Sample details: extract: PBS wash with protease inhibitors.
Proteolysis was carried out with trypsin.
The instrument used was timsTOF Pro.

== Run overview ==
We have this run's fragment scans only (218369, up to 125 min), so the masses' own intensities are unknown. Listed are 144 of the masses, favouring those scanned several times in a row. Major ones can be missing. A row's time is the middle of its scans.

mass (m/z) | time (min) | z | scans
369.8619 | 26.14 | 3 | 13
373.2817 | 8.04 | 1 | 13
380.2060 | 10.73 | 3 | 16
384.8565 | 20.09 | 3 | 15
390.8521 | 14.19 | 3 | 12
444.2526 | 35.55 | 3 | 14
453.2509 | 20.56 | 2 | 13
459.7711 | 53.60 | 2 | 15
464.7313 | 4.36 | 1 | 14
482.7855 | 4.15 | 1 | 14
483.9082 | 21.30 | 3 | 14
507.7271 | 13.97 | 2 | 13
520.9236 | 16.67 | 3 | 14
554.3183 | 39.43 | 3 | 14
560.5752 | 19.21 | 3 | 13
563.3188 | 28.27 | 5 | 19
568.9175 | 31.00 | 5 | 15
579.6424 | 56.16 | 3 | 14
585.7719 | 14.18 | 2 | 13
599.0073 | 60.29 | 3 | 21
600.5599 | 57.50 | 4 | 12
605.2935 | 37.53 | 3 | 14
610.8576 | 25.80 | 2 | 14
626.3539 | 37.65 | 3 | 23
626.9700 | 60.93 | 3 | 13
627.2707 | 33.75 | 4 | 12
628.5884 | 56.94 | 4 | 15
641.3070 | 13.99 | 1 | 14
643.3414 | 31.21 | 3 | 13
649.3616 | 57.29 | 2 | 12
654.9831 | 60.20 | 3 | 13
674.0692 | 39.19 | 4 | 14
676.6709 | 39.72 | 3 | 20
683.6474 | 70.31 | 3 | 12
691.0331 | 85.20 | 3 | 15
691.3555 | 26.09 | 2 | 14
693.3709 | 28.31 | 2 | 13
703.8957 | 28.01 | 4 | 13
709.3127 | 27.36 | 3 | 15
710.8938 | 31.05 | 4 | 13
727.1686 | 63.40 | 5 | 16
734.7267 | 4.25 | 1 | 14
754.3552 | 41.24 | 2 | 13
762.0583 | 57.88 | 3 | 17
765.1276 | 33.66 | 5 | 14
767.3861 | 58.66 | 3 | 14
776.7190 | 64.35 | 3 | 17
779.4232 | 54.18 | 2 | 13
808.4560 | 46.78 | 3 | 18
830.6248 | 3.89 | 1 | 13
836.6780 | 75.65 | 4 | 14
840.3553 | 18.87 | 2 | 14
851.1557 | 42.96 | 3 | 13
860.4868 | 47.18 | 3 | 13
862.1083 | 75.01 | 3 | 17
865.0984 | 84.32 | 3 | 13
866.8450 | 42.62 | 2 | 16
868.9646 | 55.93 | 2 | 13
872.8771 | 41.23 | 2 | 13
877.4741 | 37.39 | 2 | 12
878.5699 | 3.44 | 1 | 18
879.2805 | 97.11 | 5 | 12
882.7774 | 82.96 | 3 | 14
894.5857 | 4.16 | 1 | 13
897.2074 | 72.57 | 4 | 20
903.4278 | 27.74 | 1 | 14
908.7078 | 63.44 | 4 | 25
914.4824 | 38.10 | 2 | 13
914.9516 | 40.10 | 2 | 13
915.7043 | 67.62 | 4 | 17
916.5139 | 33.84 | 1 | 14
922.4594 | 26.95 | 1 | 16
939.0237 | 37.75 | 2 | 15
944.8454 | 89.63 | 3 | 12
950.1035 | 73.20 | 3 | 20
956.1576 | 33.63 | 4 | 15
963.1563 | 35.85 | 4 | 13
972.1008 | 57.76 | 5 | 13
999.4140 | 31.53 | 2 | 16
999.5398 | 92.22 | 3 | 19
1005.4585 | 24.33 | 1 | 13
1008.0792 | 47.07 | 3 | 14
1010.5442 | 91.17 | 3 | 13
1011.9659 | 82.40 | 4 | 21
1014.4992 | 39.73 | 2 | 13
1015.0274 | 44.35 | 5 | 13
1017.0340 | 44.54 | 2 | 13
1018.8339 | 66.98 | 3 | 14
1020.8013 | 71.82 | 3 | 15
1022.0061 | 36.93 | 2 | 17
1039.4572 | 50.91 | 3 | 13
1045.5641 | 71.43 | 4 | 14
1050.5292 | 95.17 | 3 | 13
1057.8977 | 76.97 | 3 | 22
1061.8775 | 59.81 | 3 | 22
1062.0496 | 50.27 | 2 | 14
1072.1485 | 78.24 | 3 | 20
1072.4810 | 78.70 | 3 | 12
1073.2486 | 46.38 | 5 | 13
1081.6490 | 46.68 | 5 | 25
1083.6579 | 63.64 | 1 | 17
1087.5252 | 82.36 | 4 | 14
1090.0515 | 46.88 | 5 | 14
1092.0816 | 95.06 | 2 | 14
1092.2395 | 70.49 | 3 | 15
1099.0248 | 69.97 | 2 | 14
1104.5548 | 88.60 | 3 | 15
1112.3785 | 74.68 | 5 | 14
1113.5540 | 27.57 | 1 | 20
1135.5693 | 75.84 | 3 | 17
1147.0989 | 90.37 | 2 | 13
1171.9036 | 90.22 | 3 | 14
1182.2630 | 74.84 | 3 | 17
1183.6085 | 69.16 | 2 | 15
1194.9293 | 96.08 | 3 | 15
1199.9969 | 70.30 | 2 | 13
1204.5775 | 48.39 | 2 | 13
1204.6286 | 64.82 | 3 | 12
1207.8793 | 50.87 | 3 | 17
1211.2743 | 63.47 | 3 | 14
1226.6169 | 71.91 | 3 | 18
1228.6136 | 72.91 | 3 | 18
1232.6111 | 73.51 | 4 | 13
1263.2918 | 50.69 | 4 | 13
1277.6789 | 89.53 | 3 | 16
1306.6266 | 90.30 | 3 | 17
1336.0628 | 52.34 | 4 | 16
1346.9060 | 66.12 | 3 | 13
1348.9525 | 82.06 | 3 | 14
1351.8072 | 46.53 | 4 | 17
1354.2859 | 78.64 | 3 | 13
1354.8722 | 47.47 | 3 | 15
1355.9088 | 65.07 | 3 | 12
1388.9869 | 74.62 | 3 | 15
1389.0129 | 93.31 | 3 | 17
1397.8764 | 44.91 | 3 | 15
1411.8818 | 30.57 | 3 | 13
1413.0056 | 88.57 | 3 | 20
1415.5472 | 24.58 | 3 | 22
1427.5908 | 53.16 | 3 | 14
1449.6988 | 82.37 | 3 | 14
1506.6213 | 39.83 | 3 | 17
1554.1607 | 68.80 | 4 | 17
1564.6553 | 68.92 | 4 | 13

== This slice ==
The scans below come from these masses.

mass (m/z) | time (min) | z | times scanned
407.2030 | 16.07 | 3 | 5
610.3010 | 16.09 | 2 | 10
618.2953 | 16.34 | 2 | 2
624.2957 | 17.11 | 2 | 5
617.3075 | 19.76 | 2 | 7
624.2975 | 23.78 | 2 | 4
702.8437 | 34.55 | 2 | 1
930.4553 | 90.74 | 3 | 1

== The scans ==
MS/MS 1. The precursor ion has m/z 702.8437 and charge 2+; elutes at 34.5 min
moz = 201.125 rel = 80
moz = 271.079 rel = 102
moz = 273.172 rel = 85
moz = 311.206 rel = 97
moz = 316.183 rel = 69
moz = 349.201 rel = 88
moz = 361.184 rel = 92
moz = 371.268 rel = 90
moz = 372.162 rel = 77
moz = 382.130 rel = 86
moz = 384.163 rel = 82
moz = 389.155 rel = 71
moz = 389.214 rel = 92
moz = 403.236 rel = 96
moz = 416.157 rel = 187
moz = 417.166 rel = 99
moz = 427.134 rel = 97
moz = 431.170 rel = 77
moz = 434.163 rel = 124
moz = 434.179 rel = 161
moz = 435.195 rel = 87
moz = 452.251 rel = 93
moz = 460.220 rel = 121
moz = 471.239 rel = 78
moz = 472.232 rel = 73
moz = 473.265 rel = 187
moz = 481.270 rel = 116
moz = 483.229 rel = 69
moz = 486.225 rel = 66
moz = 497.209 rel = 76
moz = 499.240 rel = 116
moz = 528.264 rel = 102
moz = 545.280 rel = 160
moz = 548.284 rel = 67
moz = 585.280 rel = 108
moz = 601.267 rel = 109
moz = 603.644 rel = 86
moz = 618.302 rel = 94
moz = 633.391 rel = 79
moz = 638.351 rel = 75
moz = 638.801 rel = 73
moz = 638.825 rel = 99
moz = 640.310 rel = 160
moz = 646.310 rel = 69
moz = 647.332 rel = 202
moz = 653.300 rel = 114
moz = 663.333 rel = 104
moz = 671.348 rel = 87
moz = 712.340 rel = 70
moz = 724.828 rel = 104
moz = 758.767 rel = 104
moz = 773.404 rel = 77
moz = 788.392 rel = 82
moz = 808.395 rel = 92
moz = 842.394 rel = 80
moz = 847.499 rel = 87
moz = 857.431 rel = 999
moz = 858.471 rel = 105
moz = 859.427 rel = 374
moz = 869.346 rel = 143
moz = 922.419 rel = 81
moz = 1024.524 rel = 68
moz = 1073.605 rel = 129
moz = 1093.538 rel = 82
Peak identities: 545.280 [y4], 857.431 [y7 +PQS], 434.163 [b4], 528.264 [y4-NH3], 416.157 [b4-H2O], 460.220 [internal-MQSL]
Call: SMQSLPQSPC[+57.0215]IR selected as M+1 0.65

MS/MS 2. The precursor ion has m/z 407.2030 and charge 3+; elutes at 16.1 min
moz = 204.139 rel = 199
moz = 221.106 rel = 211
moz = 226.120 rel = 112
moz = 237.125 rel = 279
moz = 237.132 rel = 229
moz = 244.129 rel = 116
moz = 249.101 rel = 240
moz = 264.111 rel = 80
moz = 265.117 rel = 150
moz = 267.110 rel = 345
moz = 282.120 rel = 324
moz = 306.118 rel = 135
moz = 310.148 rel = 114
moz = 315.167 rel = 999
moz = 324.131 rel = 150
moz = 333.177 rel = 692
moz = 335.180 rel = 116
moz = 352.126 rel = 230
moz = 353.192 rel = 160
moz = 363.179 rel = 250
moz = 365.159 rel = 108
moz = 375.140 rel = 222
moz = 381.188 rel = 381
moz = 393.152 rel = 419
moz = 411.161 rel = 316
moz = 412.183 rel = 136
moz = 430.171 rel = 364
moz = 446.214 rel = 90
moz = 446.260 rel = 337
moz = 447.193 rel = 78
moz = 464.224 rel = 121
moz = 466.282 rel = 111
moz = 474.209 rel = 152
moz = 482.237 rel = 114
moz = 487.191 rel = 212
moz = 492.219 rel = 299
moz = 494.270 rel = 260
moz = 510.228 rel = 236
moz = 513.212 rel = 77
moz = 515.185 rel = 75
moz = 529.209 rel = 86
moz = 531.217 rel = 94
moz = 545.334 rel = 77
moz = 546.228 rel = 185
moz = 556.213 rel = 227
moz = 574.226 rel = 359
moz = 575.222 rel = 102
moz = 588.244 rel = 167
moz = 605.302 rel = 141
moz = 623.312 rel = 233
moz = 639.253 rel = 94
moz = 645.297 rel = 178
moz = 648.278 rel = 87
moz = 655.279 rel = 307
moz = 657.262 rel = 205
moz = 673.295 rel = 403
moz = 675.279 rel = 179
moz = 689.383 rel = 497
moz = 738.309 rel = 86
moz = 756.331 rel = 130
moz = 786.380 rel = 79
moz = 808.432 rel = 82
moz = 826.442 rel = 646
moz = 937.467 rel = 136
Peak identities: 333.177 [y3 +EGK], 446.260 [y4 +I], 545.334 [y5 +V], 689.383 [y7 +GS], 826.442 [y8 +H], 265.117 [b2 +TY], 531.217 [b4 +EH], 588.244 [b5 +G], 675.279 [b6 +S], 315.167 [y3-H2O], 808.432 [y8-H2O], 937.467 [y9-H2O], 513.212 [b4-H2O], 657.262 [b6-H2O], 756.331 [b7-H2O], 237.125 [a2], 226.120 [internal-GSV-H2O], 244.129 [internal-GSV], 264.111 [internal-HGS-H2O], 282.120 [internal-HGS], 306.118 [internal-EHG-H2O], 324.131 [internal-EHG], 381.188 [internal-HGSV], 411.161 [internal-EHGS], 430.171 [internal-YEH], 487.191 [internal-YEHG]
Call: TYEHGSVIEGK 0.99

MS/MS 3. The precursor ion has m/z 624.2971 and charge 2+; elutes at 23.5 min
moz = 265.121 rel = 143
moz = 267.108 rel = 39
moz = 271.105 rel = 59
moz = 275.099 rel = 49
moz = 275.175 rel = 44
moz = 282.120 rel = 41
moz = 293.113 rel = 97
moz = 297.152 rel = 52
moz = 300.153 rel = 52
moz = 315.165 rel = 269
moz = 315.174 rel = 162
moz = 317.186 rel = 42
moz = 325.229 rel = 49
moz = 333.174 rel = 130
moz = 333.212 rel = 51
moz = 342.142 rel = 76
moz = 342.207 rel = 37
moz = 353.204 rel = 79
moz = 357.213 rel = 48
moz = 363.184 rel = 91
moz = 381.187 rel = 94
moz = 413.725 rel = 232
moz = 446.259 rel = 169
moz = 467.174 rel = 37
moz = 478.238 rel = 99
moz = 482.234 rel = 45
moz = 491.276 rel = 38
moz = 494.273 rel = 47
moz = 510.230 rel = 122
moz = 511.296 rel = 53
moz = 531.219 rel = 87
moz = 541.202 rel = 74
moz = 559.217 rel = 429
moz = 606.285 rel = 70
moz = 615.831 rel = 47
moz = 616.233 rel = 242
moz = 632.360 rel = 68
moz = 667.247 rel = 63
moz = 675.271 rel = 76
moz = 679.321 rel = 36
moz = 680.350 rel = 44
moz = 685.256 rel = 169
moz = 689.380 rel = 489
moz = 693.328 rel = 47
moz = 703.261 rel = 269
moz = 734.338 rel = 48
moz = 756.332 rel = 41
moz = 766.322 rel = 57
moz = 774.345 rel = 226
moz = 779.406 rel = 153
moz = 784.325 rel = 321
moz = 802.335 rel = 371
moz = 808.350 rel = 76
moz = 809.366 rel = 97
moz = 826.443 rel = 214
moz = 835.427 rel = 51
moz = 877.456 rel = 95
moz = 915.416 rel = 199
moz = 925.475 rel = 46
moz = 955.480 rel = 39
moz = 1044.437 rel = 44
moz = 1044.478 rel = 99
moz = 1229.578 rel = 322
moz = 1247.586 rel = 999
Relative to scan 2, the neutral mass is about 27.99 Da heavier. Shared peaks include that scan's y3, y4, y7 and y8. Shifted by that mass: scan 2's b2 to 293.113, b4 to 559.217, b5 to 616.233, b6 to 703.261.
Peak identities: 333.174 [y3 +EGK], 446.259 [y4 +I], 632.360 [y6 +SV], 689.380 [y7 +G], 826.443 [y8 +H], 413.725 [y8(2+)], 955.480 [y9 +E], 478.238 [y9(2+)], 293.113 [b2 +[+27.9949]-TY], 559.217 [b4 +EH], 616.233 [b5 +G], 703.261 [b6 +S], 802.335 [b7 +V], 915.416 [b8 +I], 315.165 [y3-H2O], 275.099 [b2-H2O], 541.202 [b4-H2O], 685.256 [b6-H2O], 784.325 [b7-H2O], 265.121 [a2], 531.219 [a4], 675.271 [a6], 1247.586 [prec], 267.108 [internal-EH], 282.120 [internal-HGS], 300.153 [internal-IEG], 357.213 [internal-GSVI], 381.187 [internal-HGSV]
Call: [+27.9949]-TYEHGSVIEGK 0.90

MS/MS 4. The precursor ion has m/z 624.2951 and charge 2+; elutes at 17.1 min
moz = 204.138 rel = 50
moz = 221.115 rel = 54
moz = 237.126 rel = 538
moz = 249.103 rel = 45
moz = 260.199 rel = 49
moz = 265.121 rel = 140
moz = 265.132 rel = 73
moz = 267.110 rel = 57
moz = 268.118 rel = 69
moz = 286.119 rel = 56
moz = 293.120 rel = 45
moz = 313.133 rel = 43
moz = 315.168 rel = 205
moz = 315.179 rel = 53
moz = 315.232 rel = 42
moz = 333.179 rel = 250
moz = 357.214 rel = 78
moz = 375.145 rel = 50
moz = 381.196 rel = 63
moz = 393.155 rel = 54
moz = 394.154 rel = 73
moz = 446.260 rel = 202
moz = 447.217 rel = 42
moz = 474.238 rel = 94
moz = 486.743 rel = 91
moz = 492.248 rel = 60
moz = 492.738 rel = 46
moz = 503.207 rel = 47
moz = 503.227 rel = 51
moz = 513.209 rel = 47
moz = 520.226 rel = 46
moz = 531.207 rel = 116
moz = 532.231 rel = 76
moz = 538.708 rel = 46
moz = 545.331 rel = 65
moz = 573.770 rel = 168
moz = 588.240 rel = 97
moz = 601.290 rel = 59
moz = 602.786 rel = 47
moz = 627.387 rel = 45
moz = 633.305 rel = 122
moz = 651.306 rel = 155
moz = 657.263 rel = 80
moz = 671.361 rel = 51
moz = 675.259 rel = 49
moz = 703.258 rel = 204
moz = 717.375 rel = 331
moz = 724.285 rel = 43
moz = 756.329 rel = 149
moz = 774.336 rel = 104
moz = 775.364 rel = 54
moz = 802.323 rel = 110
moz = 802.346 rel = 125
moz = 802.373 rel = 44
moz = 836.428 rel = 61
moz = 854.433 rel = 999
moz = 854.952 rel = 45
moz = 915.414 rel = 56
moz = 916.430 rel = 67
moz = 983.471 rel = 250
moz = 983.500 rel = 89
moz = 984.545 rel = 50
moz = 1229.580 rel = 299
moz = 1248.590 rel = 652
Same precursor as scan 3, but 6 min earlier. A modification may sit on another residue here, which would move the fragments between the two sites. The peaks in common include that scan's b6, b7, b8, y3 and y4.
Peak identities: 204.138 [y2 +GK], 333.179 [y3 +E], 446.260 [y4 +I], 545.331 [y5 +V], 717.375 [y7 +GS[+27.9949]], 854.433 [y8 +H], 983.471 [y9 +E], 492.248 [y9(2+)], 573.770 [y10(2+) +Y], 265.121 [b2 +TY], 394.154 [b3 +E], 588.240 [b5 +HG], 703.258 [b6 +S[+27.9949]], 802.346 [b7 +V], 915.414 [b8 +I], 315.168 [y3-H2O], 836.428 [y8-H2O], 513.209 [b4-H2O], 237.126 [a2], 774.336 [a7], 267.110 [internal-EH]
Call: TYEHGS[+27.9949]VIEGK 0.85

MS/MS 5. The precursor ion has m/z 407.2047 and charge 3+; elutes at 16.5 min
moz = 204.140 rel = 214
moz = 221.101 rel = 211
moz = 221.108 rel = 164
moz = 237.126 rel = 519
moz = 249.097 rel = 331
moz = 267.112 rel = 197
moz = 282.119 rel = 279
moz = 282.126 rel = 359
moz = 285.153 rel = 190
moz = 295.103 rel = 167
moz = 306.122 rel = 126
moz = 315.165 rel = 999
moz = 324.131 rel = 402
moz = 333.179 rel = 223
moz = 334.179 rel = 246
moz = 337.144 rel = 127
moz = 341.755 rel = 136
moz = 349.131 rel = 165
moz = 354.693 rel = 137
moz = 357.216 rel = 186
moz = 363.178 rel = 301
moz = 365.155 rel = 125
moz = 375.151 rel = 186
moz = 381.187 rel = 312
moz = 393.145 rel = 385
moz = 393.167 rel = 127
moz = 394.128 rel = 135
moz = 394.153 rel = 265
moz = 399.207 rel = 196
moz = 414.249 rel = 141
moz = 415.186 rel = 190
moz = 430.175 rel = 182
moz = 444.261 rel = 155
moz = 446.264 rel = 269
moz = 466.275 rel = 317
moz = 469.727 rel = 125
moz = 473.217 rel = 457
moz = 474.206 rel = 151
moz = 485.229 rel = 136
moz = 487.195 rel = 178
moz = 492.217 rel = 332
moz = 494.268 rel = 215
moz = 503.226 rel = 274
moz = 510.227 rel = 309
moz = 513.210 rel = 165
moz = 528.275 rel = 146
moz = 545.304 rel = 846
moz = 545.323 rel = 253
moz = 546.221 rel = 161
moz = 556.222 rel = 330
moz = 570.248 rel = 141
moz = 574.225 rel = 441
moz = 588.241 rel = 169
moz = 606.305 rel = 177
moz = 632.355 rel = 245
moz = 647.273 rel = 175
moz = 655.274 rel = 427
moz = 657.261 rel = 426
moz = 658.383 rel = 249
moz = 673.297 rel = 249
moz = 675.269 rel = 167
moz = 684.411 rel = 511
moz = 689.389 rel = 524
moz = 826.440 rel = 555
The same precursor as scan 2 and at about the same time. The peaks in common include scan 2's b5, b6, y3, y4, y5, y7 and y8.
Peak identities: 333.179 [y3 +EGK], 446.264 [y4 +I], 545.323 [y5 +V], 632.355 [y6 +S], 689.389 [y7 +G], 826.440 [y8 +H], 394.153 [b3 +TYE], 588.241 [b5 +HG], 675.269 [b6 +S], 315.165 [y3-H2O], 469.727 [y9-NH3(2+)], 513.210 [b4-H2O], 657.261 [b6-H2O], 237.126 [a2], 647.273 [a6], 282.119 [internal-HGS], 324.131 [internal-EHG], 357.216 [internal-GSVI], 381.187 [internal-HGSV], 487.195 [internal-YEHG]
Call: TYEHGSVIEGK 0.98

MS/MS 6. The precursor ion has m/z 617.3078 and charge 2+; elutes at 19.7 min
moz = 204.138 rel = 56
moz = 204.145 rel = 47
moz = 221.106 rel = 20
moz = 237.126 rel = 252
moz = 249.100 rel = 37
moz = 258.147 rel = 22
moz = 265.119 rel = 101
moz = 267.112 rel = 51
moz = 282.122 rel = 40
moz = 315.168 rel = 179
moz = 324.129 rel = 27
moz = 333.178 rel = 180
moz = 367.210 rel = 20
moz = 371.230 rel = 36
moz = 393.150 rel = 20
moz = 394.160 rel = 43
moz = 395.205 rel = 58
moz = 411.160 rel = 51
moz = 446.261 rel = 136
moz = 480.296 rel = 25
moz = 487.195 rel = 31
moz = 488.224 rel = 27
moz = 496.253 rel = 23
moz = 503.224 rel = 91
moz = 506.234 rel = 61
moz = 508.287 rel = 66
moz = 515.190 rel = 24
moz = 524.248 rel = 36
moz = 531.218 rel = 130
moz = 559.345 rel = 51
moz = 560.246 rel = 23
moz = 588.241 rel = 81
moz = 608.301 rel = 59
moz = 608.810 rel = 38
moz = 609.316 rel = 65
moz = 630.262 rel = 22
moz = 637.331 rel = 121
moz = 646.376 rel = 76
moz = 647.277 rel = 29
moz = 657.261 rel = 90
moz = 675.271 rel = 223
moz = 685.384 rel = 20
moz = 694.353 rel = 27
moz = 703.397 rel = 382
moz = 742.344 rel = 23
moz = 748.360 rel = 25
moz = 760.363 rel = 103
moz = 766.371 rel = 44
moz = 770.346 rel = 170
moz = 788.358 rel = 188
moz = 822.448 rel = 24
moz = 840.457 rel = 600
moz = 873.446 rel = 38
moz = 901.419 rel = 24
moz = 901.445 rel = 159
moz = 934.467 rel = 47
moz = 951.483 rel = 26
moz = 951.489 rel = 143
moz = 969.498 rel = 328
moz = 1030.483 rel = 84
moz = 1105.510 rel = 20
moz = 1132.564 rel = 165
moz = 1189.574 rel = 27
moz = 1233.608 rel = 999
Peak identities: -
Call: none found

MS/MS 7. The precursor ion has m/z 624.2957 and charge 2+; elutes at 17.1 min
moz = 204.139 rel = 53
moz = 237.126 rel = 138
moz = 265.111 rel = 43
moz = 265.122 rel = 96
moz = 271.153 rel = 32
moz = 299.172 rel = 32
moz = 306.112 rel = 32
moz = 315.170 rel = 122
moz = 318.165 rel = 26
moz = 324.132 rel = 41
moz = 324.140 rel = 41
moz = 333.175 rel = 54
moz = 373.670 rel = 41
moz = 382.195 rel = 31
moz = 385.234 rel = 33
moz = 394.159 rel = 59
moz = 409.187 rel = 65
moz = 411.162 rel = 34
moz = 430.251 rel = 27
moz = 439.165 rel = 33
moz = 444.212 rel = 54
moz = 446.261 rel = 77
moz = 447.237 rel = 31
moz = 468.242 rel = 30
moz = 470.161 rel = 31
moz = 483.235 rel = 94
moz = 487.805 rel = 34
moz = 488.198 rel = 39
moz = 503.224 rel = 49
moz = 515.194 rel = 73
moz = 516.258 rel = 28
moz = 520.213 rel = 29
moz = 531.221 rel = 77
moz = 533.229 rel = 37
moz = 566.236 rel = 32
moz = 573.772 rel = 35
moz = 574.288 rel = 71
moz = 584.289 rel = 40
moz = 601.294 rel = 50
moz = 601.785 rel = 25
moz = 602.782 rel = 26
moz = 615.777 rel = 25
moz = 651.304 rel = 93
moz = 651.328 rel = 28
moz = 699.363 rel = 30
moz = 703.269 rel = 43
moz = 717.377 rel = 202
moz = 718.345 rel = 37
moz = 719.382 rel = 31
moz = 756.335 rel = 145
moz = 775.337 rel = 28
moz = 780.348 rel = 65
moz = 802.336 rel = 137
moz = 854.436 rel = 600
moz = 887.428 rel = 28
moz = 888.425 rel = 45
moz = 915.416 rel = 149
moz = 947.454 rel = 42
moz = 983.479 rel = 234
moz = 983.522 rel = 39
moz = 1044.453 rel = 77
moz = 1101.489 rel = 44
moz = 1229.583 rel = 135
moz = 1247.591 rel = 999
The same precursor as scan 4 and at about the same time. The peaks in common include scan 4's b7, b8, y3, y4, y7, y8, y9 and y10(2+).
Peak identities: 333.175 [y3 +EGK], 446.261 [y4 +I], 717.377 [y7 +GS[+27.9949]V], 854.436 [y8 +H], 983.479 [y9 +E], 573.772 [y10(2+) +Y], 265.122 [b2 +TY], 394.159 [b3 +E], 531.221 [b4 +H], 703.269 [b6 +GS[+27.9949]], 802.336 [b7 +V], 915.416 [b8 +I], 1044.453 [b9 +E], 1101.489 [b10 +G], 315.170 [y3-H2O], 699.363 [y7-H2O], 483.235 [y9-H2O(2+)], 237.126 [a2], 503.224 [a4], 887.428 [a8], 615.777 [prec-NH3(2+)], 1247.591 [prec], 324.132 [internal-EHG]
Call: TYEHGS[+27.9949]VIEGK 0.85

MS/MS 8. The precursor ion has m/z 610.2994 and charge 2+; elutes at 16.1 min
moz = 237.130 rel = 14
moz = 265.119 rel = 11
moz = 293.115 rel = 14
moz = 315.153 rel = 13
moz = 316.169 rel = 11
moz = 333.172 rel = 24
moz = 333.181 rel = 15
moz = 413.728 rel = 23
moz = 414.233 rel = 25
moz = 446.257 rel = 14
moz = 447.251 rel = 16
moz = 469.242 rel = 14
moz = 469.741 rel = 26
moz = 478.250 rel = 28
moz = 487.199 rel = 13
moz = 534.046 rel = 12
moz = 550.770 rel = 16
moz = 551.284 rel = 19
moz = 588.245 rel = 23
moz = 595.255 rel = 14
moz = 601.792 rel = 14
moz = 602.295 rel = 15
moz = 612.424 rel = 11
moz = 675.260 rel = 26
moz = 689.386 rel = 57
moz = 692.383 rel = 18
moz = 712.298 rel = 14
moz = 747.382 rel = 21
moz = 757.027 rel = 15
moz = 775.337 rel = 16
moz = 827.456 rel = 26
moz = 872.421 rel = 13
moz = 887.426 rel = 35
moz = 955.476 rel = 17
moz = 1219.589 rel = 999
Same neutral mass as scan 2, at another charge and at about the same time. The peaks in common include scan 2's b2, b5, y3, y4 and y7.
Peak identities: 333.181 [y3 +EGK], 446.257 [y4 +I], 689.386 [y7 +GSV], 413.728 [y8(2+) +H], 955.476 [y9 +E], 478.250 [y9(2+)], 265.119 [b2 +TY], 588.245 [b5 +EHG], 887.426 [b8 +SVI], 469.242 [y9-H2O(2+)], 469.741 [y9-NH3(2+)], 550.770 [y10-H2O(2+)], 601.792 [prec-NH3(2+)], 602.295 [prec-NH3(2+) M+1]
Call: TYEHGSVIEGK 0.99

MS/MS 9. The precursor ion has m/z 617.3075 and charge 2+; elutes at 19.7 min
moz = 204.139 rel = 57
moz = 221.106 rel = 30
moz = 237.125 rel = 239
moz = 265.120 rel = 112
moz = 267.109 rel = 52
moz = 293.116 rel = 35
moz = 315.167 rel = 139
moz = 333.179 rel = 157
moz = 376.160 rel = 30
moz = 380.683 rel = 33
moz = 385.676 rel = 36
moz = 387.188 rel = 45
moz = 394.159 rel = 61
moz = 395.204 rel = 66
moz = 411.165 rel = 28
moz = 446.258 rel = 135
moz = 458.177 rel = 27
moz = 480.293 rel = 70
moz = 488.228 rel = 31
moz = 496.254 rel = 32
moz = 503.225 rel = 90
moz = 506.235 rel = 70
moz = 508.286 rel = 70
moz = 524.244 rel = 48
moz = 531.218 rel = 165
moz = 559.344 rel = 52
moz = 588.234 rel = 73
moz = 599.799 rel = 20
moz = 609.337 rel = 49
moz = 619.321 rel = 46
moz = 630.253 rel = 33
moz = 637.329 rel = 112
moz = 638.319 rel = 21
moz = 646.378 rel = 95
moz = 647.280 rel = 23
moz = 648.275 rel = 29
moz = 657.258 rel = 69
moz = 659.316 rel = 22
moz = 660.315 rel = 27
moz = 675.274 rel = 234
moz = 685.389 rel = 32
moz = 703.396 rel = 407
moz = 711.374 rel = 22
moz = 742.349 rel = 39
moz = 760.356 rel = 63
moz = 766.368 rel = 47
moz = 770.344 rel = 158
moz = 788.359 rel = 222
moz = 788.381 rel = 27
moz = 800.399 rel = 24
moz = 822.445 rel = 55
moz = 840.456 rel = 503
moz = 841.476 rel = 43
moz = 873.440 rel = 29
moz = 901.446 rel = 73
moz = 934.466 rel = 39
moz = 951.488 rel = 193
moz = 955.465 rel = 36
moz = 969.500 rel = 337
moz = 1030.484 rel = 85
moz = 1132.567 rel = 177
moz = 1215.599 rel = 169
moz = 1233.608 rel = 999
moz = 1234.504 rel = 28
Peak identities: -
Call: no reliable match

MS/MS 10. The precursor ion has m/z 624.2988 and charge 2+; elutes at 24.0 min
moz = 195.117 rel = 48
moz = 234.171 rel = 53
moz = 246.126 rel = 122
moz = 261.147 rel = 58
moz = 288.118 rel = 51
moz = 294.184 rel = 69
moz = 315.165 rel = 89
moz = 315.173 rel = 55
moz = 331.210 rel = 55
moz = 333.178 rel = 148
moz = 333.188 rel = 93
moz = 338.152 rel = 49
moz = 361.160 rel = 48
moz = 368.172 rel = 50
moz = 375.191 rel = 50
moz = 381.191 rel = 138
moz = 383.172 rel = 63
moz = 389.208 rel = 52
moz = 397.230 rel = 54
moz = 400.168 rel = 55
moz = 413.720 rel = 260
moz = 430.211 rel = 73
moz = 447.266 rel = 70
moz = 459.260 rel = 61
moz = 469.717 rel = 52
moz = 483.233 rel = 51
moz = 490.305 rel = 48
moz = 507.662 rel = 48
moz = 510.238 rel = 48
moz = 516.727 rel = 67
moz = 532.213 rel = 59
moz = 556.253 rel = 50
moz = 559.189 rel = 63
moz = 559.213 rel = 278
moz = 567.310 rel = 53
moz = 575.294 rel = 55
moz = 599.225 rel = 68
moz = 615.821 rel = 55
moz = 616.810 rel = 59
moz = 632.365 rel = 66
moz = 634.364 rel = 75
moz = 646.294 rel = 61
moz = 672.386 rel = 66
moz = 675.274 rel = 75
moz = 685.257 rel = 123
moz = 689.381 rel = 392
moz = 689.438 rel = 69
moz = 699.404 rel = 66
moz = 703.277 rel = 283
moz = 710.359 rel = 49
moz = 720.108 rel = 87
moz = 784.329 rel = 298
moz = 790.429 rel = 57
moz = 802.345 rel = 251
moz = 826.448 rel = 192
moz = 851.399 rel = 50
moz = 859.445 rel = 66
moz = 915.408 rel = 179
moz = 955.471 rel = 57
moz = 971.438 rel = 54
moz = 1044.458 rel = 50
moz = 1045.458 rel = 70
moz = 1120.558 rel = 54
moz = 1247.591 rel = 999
Same precursor as scan 3 and at about the same time. The peaks in common include scan 3's b7, b8, y3, y6, y7, y8, y8(2+) and y9.
Peak identities: 333.178 [y3 +EGK], 632.365 [y6 +SVI], 689.381 [y7 +G], 826.448 [y8 +H], 413.720 [y8(2+)], 955.471 [y9 +E], 559.213 [b4], 703.277 [b6 +GS], 802.345 [b7 +V], 915.408 [b8 +I], 1044.458 [b9 +E], 315.165 [y3-H2O], 685.257 [b6-H2O], 784.329 [b7-H2O], 675.274 [a6], 1247.591 [prec]
Call: [+27.9949]-TYEHGSVIEGK 0.80; or T[+27.9949]YEHGSVIEGK 0.05
The site of the modification is ambiguous.

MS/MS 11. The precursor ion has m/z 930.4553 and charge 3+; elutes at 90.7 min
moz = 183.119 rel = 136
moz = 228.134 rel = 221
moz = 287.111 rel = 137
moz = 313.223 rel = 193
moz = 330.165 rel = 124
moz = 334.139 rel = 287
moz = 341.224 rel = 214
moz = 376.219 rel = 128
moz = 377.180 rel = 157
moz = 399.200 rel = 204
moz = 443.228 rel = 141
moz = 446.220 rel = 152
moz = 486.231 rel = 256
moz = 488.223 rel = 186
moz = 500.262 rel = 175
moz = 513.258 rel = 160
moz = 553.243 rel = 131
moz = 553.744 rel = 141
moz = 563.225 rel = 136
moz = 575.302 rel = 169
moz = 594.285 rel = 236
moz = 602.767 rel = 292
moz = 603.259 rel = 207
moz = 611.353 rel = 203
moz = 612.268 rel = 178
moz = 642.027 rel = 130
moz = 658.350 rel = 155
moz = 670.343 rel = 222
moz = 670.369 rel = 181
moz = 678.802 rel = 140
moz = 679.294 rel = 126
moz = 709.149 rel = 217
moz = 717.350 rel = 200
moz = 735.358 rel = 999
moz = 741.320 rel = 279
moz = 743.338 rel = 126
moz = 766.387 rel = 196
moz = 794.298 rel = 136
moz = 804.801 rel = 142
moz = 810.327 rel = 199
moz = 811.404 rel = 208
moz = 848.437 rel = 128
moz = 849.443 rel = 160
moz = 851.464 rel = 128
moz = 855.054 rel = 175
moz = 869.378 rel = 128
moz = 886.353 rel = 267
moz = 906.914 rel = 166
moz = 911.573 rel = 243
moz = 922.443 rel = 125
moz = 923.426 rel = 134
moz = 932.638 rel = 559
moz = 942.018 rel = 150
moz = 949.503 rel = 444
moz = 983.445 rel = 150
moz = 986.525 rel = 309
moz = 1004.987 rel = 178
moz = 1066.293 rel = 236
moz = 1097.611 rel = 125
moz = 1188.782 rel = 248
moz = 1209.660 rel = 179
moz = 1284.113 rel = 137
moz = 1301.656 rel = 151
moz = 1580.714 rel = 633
Peak identities: 376.219 [y3 +QTK], 735.358 [y6 +PDF], 848.437 [y7 +I], 949.503 [y8 +T], 1209.660 [y10 +LF], 228.134 [b2 +NL], 399.200 [b4 +GN], 486.231 [b5 +S], 1580.714 [b14], 717.350 [y6-H2O], 377.180 [internal-FQT]
Call: NLGNSC[+57.0215]YLNSVMQVLFTIPDFQTK 0.90

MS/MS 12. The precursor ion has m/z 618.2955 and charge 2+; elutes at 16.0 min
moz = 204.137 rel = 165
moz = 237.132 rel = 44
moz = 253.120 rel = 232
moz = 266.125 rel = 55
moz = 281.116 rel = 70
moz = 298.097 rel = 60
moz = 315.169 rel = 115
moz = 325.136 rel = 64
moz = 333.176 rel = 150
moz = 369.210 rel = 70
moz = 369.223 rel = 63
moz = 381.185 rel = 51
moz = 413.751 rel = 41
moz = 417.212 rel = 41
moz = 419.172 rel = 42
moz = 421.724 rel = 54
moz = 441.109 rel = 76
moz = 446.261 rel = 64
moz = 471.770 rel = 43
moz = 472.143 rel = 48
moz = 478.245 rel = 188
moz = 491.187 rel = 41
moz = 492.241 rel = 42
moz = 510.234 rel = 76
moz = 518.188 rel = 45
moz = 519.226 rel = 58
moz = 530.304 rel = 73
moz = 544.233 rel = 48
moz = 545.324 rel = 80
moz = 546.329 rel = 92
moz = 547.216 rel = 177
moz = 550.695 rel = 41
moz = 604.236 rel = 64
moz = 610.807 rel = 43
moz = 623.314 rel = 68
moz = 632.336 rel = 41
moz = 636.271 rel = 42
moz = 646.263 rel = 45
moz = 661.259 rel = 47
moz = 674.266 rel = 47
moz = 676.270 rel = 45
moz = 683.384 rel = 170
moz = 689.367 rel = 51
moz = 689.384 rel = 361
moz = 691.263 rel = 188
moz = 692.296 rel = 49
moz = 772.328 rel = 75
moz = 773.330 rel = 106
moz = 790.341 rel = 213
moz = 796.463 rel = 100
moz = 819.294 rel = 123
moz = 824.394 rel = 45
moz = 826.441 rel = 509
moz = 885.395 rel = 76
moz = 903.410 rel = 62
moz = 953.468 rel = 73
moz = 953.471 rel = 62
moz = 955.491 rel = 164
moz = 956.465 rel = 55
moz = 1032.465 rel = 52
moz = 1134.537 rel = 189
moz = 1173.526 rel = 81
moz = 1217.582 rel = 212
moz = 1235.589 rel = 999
Peak identities: -
Call: none found

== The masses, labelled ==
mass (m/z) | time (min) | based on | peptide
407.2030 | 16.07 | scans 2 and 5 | TYEHGSVIEGK
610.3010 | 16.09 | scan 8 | TYEHGSVIEGK
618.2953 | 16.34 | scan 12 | unknown
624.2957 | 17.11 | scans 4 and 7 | TYEHGS[+27.9949]VIEGK
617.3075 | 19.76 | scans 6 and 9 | unknown
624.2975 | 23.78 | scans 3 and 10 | [+27.9949]-TYEHGSVIEGK
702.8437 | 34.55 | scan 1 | SMQSLPQSPC[+57.0215]IR selected as M+1 (uncertain)
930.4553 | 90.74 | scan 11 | NLGNSC[+57.0215]YLNSVMQVLFTIPDFQTK